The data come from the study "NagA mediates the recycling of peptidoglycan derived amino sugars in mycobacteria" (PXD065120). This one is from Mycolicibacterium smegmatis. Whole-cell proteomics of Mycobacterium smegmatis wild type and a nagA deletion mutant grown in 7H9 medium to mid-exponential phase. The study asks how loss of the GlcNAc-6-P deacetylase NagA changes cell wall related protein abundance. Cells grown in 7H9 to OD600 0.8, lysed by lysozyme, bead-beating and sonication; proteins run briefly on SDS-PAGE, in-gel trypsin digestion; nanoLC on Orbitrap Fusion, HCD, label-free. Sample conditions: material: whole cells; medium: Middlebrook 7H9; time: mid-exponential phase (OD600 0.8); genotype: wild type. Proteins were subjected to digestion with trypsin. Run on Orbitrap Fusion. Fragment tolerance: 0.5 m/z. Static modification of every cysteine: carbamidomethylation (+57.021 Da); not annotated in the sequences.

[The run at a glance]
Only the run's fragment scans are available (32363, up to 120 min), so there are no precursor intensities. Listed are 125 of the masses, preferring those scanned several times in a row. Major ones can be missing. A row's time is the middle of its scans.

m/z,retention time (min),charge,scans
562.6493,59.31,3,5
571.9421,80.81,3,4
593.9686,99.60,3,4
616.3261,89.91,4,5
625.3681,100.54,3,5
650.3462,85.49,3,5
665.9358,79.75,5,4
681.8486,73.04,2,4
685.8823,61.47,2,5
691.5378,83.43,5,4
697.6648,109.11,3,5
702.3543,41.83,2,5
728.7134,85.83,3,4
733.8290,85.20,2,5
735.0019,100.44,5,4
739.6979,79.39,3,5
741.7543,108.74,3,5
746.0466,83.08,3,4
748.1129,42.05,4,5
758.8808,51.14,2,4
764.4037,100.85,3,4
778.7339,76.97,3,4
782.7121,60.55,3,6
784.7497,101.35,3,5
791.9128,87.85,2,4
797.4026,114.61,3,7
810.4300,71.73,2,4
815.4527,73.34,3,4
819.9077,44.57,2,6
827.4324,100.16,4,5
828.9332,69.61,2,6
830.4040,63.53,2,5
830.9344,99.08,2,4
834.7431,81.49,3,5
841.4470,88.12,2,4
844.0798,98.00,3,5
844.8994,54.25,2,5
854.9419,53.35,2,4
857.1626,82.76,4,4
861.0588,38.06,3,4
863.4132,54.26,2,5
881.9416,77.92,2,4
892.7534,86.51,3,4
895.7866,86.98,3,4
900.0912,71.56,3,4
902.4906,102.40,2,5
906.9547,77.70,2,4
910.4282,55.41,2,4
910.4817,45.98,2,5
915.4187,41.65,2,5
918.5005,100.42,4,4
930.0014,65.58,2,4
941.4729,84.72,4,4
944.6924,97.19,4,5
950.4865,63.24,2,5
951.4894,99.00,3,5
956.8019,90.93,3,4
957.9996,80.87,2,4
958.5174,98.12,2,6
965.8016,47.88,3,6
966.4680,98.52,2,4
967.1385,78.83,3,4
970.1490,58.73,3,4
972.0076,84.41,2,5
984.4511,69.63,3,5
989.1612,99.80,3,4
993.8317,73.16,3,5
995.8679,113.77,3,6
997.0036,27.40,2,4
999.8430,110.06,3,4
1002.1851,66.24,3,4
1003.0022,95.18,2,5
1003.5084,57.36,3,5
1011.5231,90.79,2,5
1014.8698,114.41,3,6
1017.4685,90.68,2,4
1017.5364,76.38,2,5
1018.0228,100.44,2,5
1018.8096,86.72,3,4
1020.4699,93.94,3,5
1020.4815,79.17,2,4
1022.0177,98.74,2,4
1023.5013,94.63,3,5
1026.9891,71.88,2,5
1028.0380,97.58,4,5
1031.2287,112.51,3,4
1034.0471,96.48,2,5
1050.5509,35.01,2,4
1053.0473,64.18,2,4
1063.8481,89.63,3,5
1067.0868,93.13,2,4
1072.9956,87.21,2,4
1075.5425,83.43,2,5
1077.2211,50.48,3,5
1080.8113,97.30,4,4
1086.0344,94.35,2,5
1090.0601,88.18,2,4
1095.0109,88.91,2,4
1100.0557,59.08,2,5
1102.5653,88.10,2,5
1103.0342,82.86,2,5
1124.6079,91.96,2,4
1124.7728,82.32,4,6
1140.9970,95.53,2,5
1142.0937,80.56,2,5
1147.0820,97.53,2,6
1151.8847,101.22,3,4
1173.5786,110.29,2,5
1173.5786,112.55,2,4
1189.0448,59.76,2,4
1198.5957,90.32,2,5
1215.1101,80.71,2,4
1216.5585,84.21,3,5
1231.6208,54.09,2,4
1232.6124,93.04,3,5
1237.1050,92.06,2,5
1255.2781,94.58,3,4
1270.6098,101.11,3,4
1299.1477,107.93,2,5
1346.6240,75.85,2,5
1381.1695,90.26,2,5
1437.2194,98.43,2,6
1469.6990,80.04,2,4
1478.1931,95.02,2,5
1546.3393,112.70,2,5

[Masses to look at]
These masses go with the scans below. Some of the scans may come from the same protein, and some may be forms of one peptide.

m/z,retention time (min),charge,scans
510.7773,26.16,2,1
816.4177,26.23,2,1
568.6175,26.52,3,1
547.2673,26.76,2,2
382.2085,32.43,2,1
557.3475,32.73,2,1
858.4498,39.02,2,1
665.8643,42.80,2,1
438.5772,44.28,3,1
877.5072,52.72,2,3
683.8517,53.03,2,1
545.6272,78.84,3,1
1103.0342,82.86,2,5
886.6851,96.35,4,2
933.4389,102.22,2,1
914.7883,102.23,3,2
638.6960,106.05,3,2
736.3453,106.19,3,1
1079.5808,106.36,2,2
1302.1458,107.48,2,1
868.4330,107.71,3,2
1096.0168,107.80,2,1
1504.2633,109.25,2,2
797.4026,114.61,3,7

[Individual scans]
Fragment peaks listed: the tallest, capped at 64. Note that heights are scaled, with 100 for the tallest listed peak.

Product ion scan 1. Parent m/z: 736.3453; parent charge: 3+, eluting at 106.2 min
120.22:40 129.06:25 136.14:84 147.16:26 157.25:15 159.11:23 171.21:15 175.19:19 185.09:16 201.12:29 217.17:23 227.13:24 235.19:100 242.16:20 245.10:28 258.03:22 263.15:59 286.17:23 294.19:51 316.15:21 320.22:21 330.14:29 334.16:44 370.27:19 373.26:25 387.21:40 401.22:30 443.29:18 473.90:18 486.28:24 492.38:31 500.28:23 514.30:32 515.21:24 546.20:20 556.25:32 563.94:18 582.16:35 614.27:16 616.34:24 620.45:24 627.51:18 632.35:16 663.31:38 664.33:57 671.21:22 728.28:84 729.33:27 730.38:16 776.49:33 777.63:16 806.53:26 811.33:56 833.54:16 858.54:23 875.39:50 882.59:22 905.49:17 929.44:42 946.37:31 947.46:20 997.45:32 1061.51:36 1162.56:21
Peak labels: 235.19 is a2+, 728.28 is y6+, 136.14 is imm Y, 263.15 is b2+, 294.19 is y2+, 875.39 is y7+, 334.16 is b3+, 120.22 is imm F, 663.31 is b6+, 1061.51 is y9+, 776.49 is b7+, 556.25 is y4+, 946.37 is y8+, 245.10 is b2-H2O+, 729.33 is y6+ isotope, 147.16 is y1+, 129.06 is y1-H2O+, 500.28 is b10-H2O++, 671.21 is y5+, 316.15 is b3-H2O+, 947.46 is y8+ isotope, 473.90 is y8++ or b9++, 777.63 is b7+ isotope
Best candidate: YVALTDILGAEDAFGDM[Oxidation]DFK 99%

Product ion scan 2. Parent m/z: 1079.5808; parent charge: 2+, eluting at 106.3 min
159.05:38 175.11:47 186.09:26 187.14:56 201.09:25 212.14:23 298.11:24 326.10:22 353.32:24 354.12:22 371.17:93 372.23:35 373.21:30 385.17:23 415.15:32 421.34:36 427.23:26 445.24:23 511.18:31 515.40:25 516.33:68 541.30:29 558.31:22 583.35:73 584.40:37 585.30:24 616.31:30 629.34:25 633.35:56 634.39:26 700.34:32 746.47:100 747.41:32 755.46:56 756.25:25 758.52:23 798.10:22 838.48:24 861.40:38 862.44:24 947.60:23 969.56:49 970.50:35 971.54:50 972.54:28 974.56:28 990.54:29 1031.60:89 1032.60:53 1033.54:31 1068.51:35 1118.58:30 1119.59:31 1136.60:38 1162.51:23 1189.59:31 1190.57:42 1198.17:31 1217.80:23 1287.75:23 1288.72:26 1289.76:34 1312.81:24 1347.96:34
Peak labels: 583.35 is b6+, 971.54 is y8+, 969.56 is b9+, 175.11 is y1+, 159.05 is imm W, 584.40 is b6+ isotope, 970.50 is b9+ isotope, 1189.59 is y10+, 1118.58 is y9+, 972.54 is y8+ isotope, 1288.72 is y11+, 298.11 is b3+
Best candidate: IALIDGTWVAFPTVEQLER 90%

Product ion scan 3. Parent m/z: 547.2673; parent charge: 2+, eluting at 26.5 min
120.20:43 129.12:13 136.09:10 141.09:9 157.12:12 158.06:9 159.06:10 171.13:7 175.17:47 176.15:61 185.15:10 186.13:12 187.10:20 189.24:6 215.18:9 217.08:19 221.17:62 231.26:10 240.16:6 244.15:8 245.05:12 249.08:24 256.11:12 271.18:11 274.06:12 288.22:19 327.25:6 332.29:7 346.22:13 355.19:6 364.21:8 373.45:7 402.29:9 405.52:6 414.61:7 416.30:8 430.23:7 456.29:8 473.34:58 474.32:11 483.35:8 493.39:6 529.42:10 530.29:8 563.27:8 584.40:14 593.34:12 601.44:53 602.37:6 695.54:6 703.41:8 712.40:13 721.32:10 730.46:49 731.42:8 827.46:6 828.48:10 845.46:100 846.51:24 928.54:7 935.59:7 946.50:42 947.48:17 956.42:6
Peak labels: 845.46 is y7+, 221.17 is a2+, 473.34 is y4+, 601.44 is y5+, 730.46 is y6+, 175.17 is y1+, 946.50 is y8+, 249.08 is b2+, 846.51 is y7+ isotope, 288.22 is y2+, 947.48 is y8+ isotope, 584.40 is y5-NH3+, 346.22 is b3-H2O+, 712.40 is y6-H2O+, 593.34 is a5+, 157.12 is y1-H2O+, 271.18 is y2-NH3+, 474.32 is y4+ isotope, 828.48 is y7-NH3+, 456.29 is y4-NH3+, 731.42 is y6+ isotope, 364.21 is b3+, 416.30 is y3+, 928.54 is y8-H2O+, 602.37 is y5+ isotope, 827.46 is y7-H2O+, 493.39 is b4+
Best candidate: FTDEQGQLR 99%

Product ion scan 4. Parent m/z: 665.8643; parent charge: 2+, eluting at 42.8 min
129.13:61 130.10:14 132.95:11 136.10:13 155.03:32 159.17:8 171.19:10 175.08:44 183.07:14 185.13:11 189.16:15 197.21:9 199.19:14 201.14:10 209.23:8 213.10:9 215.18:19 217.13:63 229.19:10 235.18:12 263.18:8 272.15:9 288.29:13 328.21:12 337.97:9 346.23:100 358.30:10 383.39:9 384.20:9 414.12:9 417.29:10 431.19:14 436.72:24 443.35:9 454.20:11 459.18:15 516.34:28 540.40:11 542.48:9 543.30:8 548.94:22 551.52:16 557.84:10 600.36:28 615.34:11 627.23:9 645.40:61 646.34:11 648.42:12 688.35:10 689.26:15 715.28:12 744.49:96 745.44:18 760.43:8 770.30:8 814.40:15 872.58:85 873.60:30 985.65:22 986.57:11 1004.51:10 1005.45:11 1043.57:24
Peak labels: 346.23 is b3+, 744.49 is y6+, 872.58 is y7+, 217.13 is b2+, 645.40 is y5+, 175.08 is y1+, 873.60 is y7+ isotope, 516.34 is y4+, 985.65 is y8+, 745.44 is y6+ isotope, 189.16 is a2+, 459.18 is b4+, 199.19 is b2-H2O+, 431.19 is a4+, 328.21 is b3-H2O+, 986.57 is y8+ isotope, 615.34 is y10++, 646.34 is y5+ isotope, 417.29 is y3+, 557.84 is y9++
Best candidate: TDEIKVEVLER 99%

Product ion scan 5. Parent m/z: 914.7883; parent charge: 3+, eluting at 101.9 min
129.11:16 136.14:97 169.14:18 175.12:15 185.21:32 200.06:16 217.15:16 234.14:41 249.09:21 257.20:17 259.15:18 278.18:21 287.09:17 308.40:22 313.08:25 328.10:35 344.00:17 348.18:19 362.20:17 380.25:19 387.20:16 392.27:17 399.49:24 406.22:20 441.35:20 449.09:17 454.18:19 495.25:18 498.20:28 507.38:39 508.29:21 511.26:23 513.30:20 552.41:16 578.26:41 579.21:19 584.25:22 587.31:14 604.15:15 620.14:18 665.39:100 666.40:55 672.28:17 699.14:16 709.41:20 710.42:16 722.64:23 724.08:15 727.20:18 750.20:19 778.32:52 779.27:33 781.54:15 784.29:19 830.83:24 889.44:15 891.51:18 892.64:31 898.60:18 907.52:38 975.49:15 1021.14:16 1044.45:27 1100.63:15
Peak labels: 665.39 is y7+, 136.14 is imm Y, 666.40 is y7+ isotope, 778.32 is y8+, 234.14 is y2+, 578.26 is y6+, 507.38 is y5+, 779.27 is y8+ isotope, 185.21 is b2+, 313.08 is b3+, 406.22 is y4+, 441.35 is b4+, 709.41 is b8-H2O+, 750.20 is y14++, 579.21 is y6+ isotope, 727.20 is b8+, 495.25 is b5-NH3+, 891.51 is y9+, 287.09 is y3-H2O+, 217.15 is y2-NH3+, 129.11 is y1-H2O+
Best candidate: LAQQAAGSAVAYLDDETM[Oxidation]LLSATTASK 90%

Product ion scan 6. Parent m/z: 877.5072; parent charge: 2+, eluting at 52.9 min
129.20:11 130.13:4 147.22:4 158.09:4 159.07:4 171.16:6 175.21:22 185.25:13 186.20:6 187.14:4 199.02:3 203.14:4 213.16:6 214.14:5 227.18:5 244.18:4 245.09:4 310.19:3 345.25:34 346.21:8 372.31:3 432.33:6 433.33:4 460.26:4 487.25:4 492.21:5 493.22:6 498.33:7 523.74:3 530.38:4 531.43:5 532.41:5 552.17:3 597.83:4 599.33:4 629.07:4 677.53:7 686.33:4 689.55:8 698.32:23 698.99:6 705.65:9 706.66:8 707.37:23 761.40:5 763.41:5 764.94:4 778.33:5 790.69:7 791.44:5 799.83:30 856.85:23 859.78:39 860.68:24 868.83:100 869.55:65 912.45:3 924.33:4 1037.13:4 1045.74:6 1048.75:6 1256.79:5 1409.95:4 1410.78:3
Peak labels: 868.83 is prec-H2O++, 345.25 is y3+, 698.32 is y12-H2O++, 707.37 is y12++, 175.21 is y1+, 705.65 is b12++, 689.55 is y6-NH3+, 498.33 is b4+, 1048.75 is b9+, 1256.79 is y11+, 227.18 is b2+, 460.26 is y4+, 158.09 is y1-NH3+, 629.07 is y11++, 1409.95 is b12+, 1410.78 is b12+ isotope
Best candidate: LIDRPLRPSFVDGLR 99%

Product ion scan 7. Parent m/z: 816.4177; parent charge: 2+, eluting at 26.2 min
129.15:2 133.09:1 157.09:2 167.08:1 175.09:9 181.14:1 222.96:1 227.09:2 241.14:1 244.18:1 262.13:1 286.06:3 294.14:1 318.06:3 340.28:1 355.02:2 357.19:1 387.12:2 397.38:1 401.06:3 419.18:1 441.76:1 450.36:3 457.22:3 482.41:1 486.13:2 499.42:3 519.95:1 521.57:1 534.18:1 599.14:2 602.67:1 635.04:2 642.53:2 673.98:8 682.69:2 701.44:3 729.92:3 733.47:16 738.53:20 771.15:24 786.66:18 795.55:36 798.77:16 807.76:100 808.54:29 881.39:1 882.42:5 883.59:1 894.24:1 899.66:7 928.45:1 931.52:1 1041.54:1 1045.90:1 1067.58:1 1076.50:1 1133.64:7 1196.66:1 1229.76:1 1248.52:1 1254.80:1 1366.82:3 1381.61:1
Peak labels: 807.76 is prec-H2O++, 738.53 is y13++, 733.47 is y6+, 175.09 is y1+, 673.98 is y12++, 1133.64 is y10+, 899.66 is b8+, 882.42 is b8-NH3+, 450.36 is b8++, 286.06 is b2+, 499.42 is b4+, 318.06 is y2-NH3+, 157.09 is y1-H2O+, 129.15 is a1+, 883.59 is b8-NH3+ isotope
Best candidate: REGRPSTDAILTCR 99%

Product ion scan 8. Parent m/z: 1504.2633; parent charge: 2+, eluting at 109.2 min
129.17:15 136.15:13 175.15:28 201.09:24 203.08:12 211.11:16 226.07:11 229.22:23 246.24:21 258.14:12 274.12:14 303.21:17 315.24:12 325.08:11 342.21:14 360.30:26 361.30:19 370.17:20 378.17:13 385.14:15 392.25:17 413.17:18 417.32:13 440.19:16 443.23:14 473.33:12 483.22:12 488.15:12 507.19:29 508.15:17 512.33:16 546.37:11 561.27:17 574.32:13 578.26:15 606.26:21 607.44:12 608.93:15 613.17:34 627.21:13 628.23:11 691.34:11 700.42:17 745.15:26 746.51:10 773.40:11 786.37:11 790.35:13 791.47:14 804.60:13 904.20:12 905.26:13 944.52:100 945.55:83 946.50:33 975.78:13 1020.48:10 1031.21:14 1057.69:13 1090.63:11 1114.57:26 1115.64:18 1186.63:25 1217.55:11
Peak labels: 944.52 is y10+, 613.17 is y7+, 507.19 is b4+, 175.15 is y1+, 1114.57 is y12+, 360.30 is y4+, 201.09 is a2+, 229.22 is b2+, 606.26 is b5+, 246.24 is y2+, 1115.64 is y12+ isotope, 303.21 is y3+, 700.42 is y8+, 392.25 is b3+, 211.11 is b2-H2O+, 578.26 is a5+, 342.21 is y4-H2O+, 1057.69 is y11+, 136.15 is imm Y, 790.35 is b7+, 691.34 is a6+
Best candidate: DLYDVLAINAASM[Oxidation]STQLAGLPFSGPVGGAR 90%

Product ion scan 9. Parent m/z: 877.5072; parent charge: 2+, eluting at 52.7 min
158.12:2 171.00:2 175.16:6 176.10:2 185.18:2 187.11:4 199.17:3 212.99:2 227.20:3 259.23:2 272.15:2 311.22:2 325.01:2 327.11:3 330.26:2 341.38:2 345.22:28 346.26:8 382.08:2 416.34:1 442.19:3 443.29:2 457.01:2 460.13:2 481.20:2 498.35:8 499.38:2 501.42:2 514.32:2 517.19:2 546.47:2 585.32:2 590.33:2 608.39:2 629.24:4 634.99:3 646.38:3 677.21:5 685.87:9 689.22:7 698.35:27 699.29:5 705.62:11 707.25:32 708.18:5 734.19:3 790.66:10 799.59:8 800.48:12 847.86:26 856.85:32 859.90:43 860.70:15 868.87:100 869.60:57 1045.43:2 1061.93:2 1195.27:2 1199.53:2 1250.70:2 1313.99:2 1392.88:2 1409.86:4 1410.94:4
Same precursor as scan 6 and at about the same time. Recurring here: scan 6's b2+, b4+, b12+, b12++, y1+, y3+ and y12++.
Peak labels: 868.87 is prec-H2O++, 707.25 is y12++, 345.22 is y3+, 698.35 is y12-H2O++ or y12-NH3++, 705.62 is b12++, 790.66 is b14++, 498.35 is b4+, 175.16 is y1+, 1410.94 is b12+ isotope, 1409.86 is b12+, 227.20 is b2+, 199.17 is a2+, 442.19 is y4-H2O+, 1392.88 is b12-NH3+, 158.12 is y1-NH3+, 499.38 is b4+ isotope
Best candidate: LIDRPLRPSFVDGLR 99%

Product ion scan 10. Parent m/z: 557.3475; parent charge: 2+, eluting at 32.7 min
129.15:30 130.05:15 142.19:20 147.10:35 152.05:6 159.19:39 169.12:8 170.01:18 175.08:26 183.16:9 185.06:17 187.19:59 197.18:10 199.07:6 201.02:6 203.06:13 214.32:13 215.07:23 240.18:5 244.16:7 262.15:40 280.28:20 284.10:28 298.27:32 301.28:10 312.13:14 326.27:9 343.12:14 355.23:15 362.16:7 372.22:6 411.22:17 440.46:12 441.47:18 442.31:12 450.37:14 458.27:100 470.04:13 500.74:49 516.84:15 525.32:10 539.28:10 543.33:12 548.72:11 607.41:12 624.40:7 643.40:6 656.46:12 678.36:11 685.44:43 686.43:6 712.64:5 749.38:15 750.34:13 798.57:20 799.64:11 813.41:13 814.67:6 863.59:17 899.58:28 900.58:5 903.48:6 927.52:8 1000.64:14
Peak labels: 458.27 is y4+, 187.19 is a2+, 500.74 is y9++, 685.44 is y6+, 262.15 is y2+, 147.10 is y1+, 298.27 is b3-H2O+, 129.15 is y1-H2O+, 899.58 is y8+, 215.07 is b2+, 798.57 is y7+, 411.22 is b4-H2O+, 450.37 is y8++, 1000.64 is y9+, 656.46 is b6+, 799.64 is y7+ isotope, 197.18 is b2-H2O+, 539.28 is y5-H2O+ or b5-H2O+, 244.16 is y2-H2O+, 686.43 is y6+ isotope, 900.58 is y8+ isotope
Best candidate: ITTIKVPVDK 99%

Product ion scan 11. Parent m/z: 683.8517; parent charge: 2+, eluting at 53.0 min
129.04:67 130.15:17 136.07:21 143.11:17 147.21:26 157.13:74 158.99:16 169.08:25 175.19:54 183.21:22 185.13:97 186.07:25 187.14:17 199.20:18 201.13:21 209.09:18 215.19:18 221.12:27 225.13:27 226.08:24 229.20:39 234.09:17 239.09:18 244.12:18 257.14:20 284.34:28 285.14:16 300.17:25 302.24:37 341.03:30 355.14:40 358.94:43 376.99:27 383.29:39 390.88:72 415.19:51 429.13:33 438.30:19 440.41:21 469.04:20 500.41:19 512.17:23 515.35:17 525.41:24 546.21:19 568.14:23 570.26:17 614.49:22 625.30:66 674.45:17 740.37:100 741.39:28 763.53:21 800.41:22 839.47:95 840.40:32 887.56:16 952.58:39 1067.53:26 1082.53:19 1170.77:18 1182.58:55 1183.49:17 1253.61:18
Peak labels: 740.37 is y6+, 185.13 is b2+, 839.47 is y7+, 157.13 is a2+ or y1-H2O+, 625.30 is y5+, 1182.58 is y10+, 175.19 is y1+, 415.19 is b4+, 952.58 is y8+, 383.29 is y3+, 840.40 is y7+ isotope, 741.39 is y6+ isotope, 1067.53 is y9+, 300.17 is b3+, 512.17 is y4+, 1253.61 is y11+, 1183.49 is y10+ isotope
Best candidate: LADDLVDLEHAR 99%

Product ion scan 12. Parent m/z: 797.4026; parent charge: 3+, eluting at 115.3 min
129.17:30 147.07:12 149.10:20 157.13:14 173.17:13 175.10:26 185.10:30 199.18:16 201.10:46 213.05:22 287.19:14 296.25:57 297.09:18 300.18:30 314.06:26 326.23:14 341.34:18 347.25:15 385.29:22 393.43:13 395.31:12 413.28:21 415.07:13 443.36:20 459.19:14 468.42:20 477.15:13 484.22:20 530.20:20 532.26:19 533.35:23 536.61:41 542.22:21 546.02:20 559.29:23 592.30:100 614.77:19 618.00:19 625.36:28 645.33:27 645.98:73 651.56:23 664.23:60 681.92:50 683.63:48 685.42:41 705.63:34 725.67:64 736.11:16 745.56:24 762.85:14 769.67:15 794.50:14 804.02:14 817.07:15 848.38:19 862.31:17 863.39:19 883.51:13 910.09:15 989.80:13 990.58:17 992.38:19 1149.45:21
Peak labels: 296.25 is b3-H2O+, 201.10 is b2+, 129.17 is y1-H2O+, 625.36 is b6+, 314.06 is b3+, 1149.45 is y12+, 413.28 is b4+, 532.26 is y5+, 863.39 is b18-H2O++, 862.31 is y9+, 347.25 is y3+, 989.80 is y20++, 173.17 is a2+, 883.51 is y18++, 147.07 is y1+
Best candidate: ISLVLVAEESAESAESAGDKGAEK 90%

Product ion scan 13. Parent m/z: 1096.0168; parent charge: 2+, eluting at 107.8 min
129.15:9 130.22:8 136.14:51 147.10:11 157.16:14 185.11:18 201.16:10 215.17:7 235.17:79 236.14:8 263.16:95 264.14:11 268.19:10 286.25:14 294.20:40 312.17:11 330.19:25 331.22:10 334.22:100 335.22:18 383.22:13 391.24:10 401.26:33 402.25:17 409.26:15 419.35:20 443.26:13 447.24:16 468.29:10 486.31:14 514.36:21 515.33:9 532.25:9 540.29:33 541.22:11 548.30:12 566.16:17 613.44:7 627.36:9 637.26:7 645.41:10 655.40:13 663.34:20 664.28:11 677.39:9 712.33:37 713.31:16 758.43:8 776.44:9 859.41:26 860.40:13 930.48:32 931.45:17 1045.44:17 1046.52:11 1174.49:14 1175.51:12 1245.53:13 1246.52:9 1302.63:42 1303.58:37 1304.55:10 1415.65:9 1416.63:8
Against scan 1, the neutral mass is about 16.00 Da lighter. Shared peaks include that scan's b2+, b3+, b6+, b7+, y1+ and y2+. Moved by the same mass: that scan's y4+ to 540.29, y5+ to 655.40, y6+ to 712.33, y7+ to 859.41, y8+ to 930.48.
Peak labels: 334.22 is b3+, 263.16 is b2+, 235.17 is a2+, 1302.63 is y12+, 294.20 is y2+, 712.33 is y6+, 1303.58 is y12+ isotope, 540.29 is y4+, 930.48 is y8+, 859.41 is y7+, 663.34 is b6+, 419.35 is a4+, 1045.44 is y9+, 931.45 is y8+ isotope, 713.31 is y6+ isotope, 447.24 is b4+, 409.26 is y3+, 1174.49 is y10+, 1245.53 is y11+, 860.40 is y7+ isotope, 655.40 is y5+, 548.30 is b5+, 1175.51 is y10+ isotope, 664.28 is b6+ isotope, 1046.52 is y9+ isotope, 541.22 is y4+ isotope, 147.10 is y1+, 645.41 is b6-H2O+, 391.24 is y3-H2O+, 776.44 is b7+, 129.15 is y1-H2O+, 1415.65 is y13+, 1246.52 is y11+ isotope, 1416.63 is y13+ isotope, 758.43 is b7-H2O+, 637.26 is y5-H2O+
Best candidate: YVALTDILGAEDAFGDMDFK 99%

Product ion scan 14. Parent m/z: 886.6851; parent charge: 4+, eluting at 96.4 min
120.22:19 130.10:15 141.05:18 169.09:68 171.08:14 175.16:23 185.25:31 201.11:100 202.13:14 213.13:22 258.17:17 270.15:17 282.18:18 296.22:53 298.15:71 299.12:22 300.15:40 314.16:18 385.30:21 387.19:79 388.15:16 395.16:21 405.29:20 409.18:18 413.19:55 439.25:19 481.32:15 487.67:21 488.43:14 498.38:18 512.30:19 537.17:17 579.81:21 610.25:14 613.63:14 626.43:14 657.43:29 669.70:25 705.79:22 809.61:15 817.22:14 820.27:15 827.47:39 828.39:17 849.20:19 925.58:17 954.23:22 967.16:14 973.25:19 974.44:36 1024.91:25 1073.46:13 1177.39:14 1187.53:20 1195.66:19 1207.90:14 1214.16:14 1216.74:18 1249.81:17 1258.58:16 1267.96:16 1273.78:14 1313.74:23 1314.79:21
Against scan 12, this peptide measures about 1153.53 Da heavier. Recurring here: that scan's b2+, b3+ and b4+.
Peak labels: 201.11 is b2+, 387.19 is y4+, 413.19 is b4+, 296.22 is b3-H2O+, 395.16 is b4-H2O+, 314.16 is b3+, 1216.74 is y26++, 388.15 is y4+ isotope, 1073.46 is y23++
Best candidate: ISLVLVAEESAESAESAGDKGAEKAEGAAADVTPAEA 90%

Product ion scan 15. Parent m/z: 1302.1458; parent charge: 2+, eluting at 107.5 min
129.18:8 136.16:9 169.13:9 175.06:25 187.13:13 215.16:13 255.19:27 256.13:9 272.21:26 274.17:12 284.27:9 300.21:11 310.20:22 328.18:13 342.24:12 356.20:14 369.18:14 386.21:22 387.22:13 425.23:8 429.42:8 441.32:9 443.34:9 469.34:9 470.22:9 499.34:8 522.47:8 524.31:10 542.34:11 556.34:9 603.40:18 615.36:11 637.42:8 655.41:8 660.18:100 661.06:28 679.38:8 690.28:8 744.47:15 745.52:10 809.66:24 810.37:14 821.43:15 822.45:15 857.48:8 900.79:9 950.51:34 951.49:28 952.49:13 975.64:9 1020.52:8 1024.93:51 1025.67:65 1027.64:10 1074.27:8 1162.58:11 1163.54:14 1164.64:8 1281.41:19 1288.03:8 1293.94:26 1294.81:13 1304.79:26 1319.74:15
Peak labels: 660.18 is y11++, 1024.93 is y18++, 950.51 is y8+, 255.19 is y2-NH3+, 272.21 is y2+, 175.06 is y1+, 809.66 is y14++, 310.20 is b3-H2O+, 603.40 is y5+, 821.43 is y7+, 215.16 is b2+, 328.18 is b3+, 187.13 is a2+, 300.21 is a3+, 1162.58 is y10+, 441.32 is b4+, 556.34 is b5+, 136.16 is imm Y, 655.41 is b6+, 690.28 is y6+, 637.42 is b6-H2O+, 857.48 is b8+
Best candidate: LTILDVMAEAIDRPDEMSPYAPR 99%

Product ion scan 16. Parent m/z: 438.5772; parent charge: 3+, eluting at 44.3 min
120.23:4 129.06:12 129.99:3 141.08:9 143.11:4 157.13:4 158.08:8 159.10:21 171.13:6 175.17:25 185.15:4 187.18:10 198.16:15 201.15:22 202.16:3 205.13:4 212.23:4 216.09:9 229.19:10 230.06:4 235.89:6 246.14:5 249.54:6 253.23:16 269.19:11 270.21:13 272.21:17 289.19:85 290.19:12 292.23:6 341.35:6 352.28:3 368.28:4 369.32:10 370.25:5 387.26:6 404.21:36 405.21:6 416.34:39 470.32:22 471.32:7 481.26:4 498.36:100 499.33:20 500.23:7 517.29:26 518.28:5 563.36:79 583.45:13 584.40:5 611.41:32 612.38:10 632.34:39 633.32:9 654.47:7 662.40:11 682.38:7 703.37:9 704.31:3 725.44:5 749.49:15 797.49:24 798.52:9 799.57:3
Peak labels: 498.36 is b4+, 289.19 is y2+, 632.34 is y5+, 404.21 is y3+, 611.41 is b5+, 517.29 is y4+, 175.17 is y1+, 797.49 is b7+, 470.32 is a4+, 272.21 is y2-NH3+, 253.23 is b2-NH3+, 270.21 is b2+, 369.32 is b3+, 612.38 is b5+ isotope, 633.32 is y5+ isotope, 703.37 is y6+, 798.52 is b7+ isotope, 158.08 is y1-NH3+, 682.38 is b6+, 341.35 is a3+, 405.21 is y3+ isotope, 518.28 is y4+ isotope, 185.15 is b3++, 157.13 is y1-H2O+, 481.26 is b4-NH3+, 704.31 is y6+ isotope
Best candidate: LRVEIADIDNR 99%

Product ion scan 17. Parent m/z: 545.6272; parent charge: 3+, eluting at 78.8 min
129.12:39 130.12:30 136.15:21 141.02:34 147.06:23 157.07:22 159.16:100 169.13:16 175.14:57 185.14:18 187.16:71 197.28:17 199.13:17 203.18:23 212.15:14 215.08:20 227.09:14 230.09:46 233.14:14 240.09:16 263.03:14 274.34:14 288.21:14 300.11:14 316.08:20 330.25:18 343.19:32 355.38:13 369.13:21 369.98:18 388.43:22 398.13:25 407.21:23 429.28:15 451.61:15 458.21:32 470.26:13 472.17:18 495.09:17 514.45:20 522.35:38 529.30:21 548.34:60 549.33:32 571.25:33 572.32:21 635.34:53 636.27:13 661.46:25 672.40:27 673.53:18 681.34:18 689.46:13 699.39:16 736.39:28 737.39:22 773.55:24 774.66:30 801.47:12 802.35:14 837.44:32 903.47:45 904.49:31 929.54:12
Peak labels: 159.16 is a2+, 187.16 is b2+, 548.34 is b11-H2O++, 635.34 is y5+, 129.12 is y1-H2O+, 522.35 is y4+, 837.44 is y7+, 736.39 is y6+, 398.13 is b4-H2O+, 407.21 is y3+, 147.06 is y1+, 529.30 is b5+, 681.34 is b7-H2O+, 699.39 is b7+, 288.21 is b3+, 636.27 is y5+ isotope
Best candidate: GETQILGVTTLDM[Oxidation]IK 99%

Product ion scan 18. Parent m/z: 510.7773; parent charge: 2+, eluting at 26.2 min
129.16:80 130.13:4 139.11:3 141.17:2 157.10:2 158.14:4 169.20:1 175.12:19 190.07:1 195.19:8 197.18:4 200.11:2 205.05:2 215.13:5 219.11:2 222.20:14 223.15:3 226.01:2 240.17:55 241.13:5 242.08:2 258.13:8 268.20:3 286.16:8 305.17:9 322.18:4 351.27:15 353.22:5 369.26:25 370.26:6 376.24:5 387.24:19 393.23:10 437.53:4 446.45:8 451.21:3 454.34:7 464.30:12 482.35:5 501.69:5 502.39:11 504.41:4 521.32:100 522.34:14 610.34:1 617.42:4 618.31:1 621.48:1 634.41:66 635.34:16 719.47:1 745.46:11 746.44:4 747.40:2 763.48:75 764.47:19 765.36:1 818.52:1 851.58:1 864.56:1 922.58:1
Peak labels: 521.32 is y5+, 763.48 is y7+, 634.41 is y6+, 240.17 is b2-H2O+, 369.26 is b3-H2O+, 175.12 is y1+, 387.24 is b3+, 764.47 is y7+ isotope, 635.34 is y6+ isotope, 522.34 is y5+ isotope, 464.30 is y4+, 745.46 is y7-H2O+, 393.23 is y3+, 305.17 is y2-NH3+, 258.13 is b2+, 482.35 is b4-H2O+, 376.24 is y3-NH3+, 322.18 is y2+, 158.14 is y1-NH3+, 617.42 is y6-NH3+, 618.31 is y6-NH3+ isotope, 610.34 is b6-H2O+
Best candidate: EKEIGAAFR 99%

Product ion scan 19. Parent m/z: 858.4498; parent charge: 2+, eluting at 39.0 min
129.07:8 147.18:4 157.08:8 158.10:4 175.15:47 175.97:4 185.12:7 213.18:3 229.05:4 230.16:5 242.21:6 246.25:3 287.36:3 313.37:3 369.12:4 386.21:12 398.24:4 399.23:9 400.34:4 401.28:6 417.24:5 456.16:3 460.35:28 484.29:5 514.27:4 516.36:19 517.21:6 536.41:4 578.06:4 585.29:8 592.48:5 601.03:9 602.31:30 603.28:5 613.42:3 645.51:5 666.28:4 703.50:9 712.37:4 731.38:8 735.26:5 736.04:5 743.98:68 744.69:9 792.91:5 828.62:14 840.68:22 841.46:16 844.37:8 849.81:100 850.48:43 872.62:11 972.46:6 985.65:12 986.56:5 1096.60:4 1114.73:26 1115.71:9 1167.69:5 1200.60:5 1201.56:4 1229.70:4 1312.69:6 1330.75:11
Against scan 4, this peptide measures about 385.17 Da heavier. The peaks in common include scan 4's y1+, y3+, y4+, y5+, y7+ and y8+. Moved by the same mass: that scan's b2+ to 602.31 (b5+ here), b3+ to 731.38 (b6+ here), b4+ to 844.37 (b7+ here).
Peak labels: 849.81 is prec-H2O++, 743.98 is y12++, 175.15 is y1+, 602.31 is b5+, 1114.73 is y9+, 516.36 is y4+, 386.21 is b3+, 985.65 is y8+, 1330.75 is y11+, 872.62 is y7+, 1115.71 is y9+ isotope, 399.23 is y3-H2O+, 601.03 is b10++, 731.38 is b6+, 157.08 is y1-H2O+, 585.29 is b5-NH3+, 844.37 is b7+, 972.46 is b8+, 1312.69 is y11-H2O+, 517.21 is y4+ isotope, 230.16 is b2+, 645.51 is y5+, 417.24 is y3+, 1200.60 is b10+, 603.28 is b5+ isotope, 986.56 is y8+ isotope, 1229.70 is y10+, 1201.56 is b10+ isotope, 369.12 is b3-NH3+, 1096.60 is y9-H2O+, 213.18 is b2-NH3+
Best candidate: NDRTDEIKVEVLER 99%

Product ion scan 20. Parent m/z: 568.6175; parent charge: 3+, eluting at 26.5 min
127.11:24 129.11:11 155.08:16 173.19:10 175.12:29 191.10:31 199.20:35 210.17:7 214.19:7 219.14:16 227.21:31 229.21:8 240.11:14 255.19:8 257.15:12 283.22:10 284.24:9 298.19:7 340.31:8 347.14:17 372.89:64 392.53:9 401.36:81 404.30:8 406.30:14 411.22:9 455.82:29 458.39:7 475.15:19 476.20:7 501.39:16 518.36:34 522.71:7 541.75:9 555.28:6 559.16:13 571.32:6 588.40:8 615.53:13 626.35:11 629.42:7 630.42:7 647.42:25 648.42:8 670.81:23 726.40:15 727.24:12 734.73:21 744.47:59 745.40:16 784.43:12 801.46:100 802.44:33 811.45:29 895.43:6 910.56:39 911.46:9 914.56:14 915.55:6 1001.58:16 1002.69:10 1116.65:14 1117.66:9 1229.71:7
Peak labels: 801.46 is y7+, 401.36 is y7++, 372.89 is y6++ or y10+++, 744.47 is y6+, 518.36 is y4+, 802.44 is y7+ isotope, 191.10 is a2+, 175.12 is y1+, 647.42 is y5+, 475.15 is b4+, 347.14 is b3+, 745.40 is y6+ isotope, 219.14 is b2+, 1001.58 is y9+, 501.39 is y9++ or y4-NH3+, 726.40 is y6-H2O+, 914.56 is y8+, 1116.65 is y10+, 615.53 is y11++, 559.16 is y10++, 784.43 is y7-NH3+, 1002.69 is y9+ isotope, 1117.66 is y10+ isotope, 588.40 is b5+, 404.30 is y3+, 648.42 is y5+ isotope, 629.42 is y5-H2O+, 476.20 is b4+ isotope, 1229.71 is y11+, 571.32 is b5-NH3+, 915.55 is y8+ isotope
Best candidate: M[Oxidation]AQQIDSLGPENTKR 99%

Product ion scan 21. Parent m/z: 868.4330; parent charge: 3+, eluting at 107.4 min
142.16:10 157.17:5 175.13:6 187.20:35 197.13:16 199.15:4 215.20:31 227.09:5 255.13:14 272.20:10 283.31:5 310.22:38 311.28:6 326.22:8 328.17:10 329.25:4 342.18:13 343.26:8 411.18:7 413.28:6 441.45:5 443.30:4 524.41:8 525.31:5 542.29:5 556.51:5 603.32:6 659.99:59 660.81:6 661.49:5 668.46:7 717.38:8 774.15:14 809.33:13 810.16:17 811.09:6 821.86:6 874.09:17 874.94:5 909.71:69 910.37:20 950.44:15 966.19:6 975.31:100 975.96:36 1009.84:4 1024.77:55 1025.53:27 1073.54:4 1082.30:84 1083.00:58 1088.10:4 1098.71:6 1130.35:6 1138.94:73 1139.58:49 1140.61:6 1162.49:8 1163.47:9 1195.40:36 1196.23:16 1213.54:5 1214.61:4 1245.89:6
Same neutral mass as scan 15, in a different charge state and at about the same time. Recurring here: that scan's y1+, y2+, y5+, y8+, y10+, y11++, y14++ and y18++.
Peak labels: 975.31 is y17++, 1082.30 is y19++, 1138.94 is y20++, 909.71 is y16++, 659.99 is y11++, 1024.77 is y18++, 310.22 is b3-H2O+, 1195.40 is y21++, 187.20 is a2+, 215.20 is b2+, 874.09 is y15++, 197.13 is b2-H2O+, 950.44 is y8+, 255.13 is y2-NH3+, 774.15 is y13++, 809.33 is y14++, 328.17 is b3+, 272.20 is y2+, 1162.49 is y10+, 717.38 is y12++, 326.22 is y3-NH3+, 411.18 is y7++, 1245.89 is y22++, 603.32 is y5+, 175.13 is y1+, 413.28 is a4+, 556.51 is b5+, 157.17 is y1-H2O+, 441.45 is b4+
Best candidate: LTILDVMAEAIDRPDEMSPYAPR 99%

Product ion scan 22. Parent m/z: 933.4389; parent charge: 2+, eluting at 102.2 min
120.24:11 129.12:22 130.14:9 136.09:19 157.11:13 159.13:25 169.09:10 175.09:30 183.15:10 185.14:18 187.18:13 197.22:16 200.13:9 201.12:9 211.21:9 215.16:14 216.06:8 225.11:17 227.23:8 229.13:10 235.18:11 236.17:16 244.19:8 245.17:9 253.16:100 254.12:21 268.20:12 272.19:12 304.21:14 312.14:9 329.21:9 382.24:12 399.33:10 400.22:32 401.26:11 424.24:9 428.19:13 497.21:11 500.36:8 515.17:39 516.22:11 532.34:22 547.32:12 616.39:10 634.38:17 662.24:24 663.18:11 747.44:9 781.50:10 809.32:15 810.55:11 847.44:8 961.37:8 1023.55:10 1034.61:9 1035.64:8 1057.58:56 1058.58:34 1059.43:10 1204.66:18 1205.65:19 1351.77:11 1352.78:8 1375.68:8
Peak labels: 253.16 is b2+, 1057.58 is y9+, 515.17 is b4+, 1058.58 is y9+ isotope, 400.22 is b3+, 175.09 is y1+, 662.24 is b5+, 532.34 is y4+, 1204.66 is y10+, 225.11 is a2+, 634.38 is a5+, 809.32 is b6+, 304.21 is y2+, 157.11 is y1-H2O+, 382.24 is b3-H2O+, 235.18 is b2-H2O+, 497.21 is b4-H2O+, 516.22 is b4+ isotope, 120.24 is imm F, 663.18 is b5+ isotope, 1351.77 is y11+, 401.26 is b3+ isotope, 424.24 is y7++, 1352.78 is y11+ isotope, 847.44 is y7+
Best candidate: DHFDFFPLTVDVEER 99%

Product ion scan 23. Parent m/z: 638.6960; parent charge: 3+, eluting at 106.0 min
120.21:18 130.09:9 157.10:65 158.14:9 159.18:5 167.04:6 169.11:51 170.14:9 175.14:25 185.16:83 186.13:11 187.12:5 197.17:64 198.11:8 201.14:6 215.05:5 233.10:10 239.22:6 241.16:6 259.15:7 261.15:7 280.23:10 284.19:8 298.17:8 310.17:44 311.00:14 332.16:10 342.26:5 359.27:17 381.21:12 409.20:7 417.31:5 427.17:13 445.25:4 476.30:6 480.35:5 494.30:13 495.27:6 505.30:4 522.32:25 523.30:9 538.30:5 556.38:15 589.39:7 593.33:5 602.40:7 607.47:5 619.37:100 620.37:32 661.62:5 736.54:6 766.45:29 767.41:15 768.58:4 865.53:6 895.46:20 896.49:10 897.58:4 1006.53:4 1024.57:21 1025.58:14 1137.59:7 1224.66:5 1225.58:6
Peak labels: 619.37 is y5+, 185.16 is b2+, 157.10 is y1-H2O+ or a2+, 310.17 is y5++, 620.37 is y5+ isotope, 766.45 is y6+, 522.32 is y4+, 175.14 is y1+, 1024.57 is y8+, 895.46 is y7+, 120.21 is imm F, 359.27 is y3+, 1025.58 is y8+ isotope, 381.21 is b4+, 896.49 is y7+ isotope, 523.30 is y4+ isotope, 284.19 is b3+, 602.40 is y5-NH3+, 1137.59 is y9+, 167.04 is b2-H2O+, 865.53 is y15++, 1224.66 is y10+, 480.35 is b5+, 593.33 is b6+, 661.62 is y11++, 342.26 is y3-NH3+, 505.30 is y4-NH3+, 1006.53 is y8-H2O+
Best candidate: ALVPVLPSIEEFPYAIR 99%

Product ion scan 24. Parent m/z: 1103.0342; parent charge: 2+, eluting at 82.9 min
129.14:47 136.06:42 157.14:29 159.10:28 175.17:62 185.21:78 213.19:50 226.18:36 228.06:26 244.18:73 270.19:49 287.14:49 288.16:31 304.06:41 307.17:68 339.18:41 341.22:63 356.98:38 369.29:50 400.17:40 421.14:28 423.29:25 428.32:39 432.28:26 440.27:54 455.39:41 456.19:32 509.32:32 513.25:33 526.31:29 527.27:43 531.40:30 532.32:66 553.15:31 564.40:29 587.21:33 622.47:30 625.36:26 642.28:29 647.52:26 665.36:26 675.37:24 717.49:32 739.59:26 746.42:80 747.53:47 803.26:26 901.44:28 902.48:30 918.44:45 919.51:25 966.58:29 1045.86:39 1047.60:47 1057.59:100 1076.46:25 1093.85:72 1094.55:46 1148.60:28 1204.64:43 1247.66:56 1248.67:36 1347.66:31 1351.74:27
Against scan 22, the neutral mass is about 339.19 Da heavier. The peaks in common include scan 22's y1+, y2+, y4+, y9+, y10+ and y11+. Shifted by that mass: scan 22's b6+ to 1148.60 (b9+ here).
Peak labels: 1057.59 is y9+, 746.42 is y6+, 1093.85 is prec-H2O++, 532.32 is y4+, 175.17 is y1+, 747.53 is y6+ isotope, 1204.64 is y10+, 304.06 is y2+, 455.39 is b4+, 564.40 is a5+, 157.14 is y1-H2O+, 1148.60 is b9+, 1351.74 is y11+, 647.52 is y5+
Best candidate: NPKDHFDFFPLTVDVEER 99%

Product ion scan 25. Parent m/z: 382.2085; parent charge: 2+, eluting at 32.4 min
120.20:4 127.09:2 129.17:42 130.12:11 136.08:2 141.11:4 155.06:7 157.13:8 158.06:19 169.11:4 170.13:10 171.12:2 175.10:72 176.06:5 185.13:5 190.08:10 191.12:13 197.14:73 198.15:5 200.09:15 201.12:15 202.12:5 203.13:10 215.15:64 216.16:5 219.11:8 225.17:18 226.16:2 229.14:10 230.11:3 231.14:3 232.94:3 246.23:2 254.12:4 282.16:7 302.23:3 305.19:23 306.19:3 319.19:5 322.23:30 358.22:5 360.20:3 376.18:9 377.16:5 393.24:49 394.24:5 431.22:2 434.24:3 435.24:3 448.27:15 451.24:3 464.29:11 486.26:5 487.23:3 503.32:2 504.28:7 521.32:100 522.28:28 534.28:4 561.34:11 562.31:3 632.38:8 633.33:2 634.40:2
Relative to scan 18, this peptide measures about 257.14 Da lighter. Recurring here: scan 18's y1+, y2+, y3+, y4+ and y5+.
Peak labels: 521.32 is y5+, 175.10 is y1+, 215.15 is a2+, 393.24 is y3+, 322.23 is y2+, 522.28 is y5+ isotope, 305.19 is y2-NH3+, 158.06 is y1-NH3+, 225.17 is b2-H2O+, 561.34 is a6+, 464.29 is y4+, 376.18 is y3-NH3+, 157.13 is y1-H2O+, 282.16 is b3-H2O+, 504.28 is y5-NH3+, 394.24 is y3+ isotope, 120.20 is imm F
Best candidate: EIGAAFR 99%

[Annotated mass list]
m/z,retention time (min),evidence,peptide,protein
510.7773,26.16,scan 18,EKEIGAAFR,pnp
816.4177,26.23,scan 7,REGRPSTDAILTCR,pnp
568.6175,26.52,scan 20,M[Oxidation]AQQIDSLGPENTKR,pnp
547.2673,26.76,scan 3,FTDEQGQLR,Acyl-CoA dehydrogenase (A0R6K9)
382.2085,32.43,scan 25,EIGAAFR,pnp
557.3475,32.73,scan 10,ITTIKVPVDK,pnp
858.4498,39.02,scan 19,NDRTDEIKVEVLER,pnp
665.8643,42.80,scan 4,TDEIKVEVLER,pnp
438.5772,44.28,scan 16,LRVEIADIDNR,pnp
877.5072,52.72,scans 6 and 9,LIDRPLRPSFVDGLR,pnp
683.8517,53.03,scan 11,LADDLVDLEHAR,Acyl-CoA dehydrogenase (A0R6K9)
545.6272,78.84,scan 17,GETQILGVTTLDM[Oxidation]IK,pnp
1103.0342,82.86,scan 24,NPKDHFDFFPLTVDVEER,pnp
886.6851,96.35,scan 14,ISLVLVAEESAESAESAGDKGAEKAEGAAADVTPAEA,pnp
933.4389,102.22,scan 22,DHFDFFPLTVDVEER,pnp
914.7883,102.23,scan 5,LAQQAAGSAVAYLDDETM[Oxidation]LLSATTASK,pnp
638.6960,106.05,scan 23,ALVPVLPSIEEFPYAIR,pnp
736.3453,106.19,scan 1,YVALTDILGAEDAFGDM[Oxidation]DFK,pnp
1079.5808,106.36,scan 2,IALIDGTWVAFPTVEQLER,pnp
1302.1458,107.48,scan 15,LTILDVMAEAIDRPDEMSPYAPR,pnp
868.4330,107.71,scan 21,LTILDVMAEAIDRPDEMSPYAPR,pnp
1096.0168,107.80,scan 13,YVALTDILGAEDAFGDMDFK,pnp
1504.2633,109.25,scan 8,DLYDVLAINAASM[Oxidation]STQLAGLPFSGPVGGAR,pnp
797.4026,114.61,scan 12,ISLVLVAEESAESAESAGDKGAEK,pnp

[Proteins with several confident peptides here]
- Scans 1, 2, 4, 5, 6, 7, 8, 9, 10, 12, 13, 14, 15, 16, 17, 18, 19, 20, 21, 22, 23, 24 and 25: 20 peptides of Polyribonucleotide nucleotidyltransferase (pnp, A0QVQ5). These scans cover residues 34-78, 92-120, 136-184, 300-313, 322-330, 378-407, 442-458, 515-534, 571-603, 714-724 and 727-763 of its 763 residues.
- Scans 3 and 11: 2 peptides of Acyl-CoA dehydrogenase (MSMEG_6585, A0R6K9). These scans cover residues 42-50 and 308-319 of its 423 residues.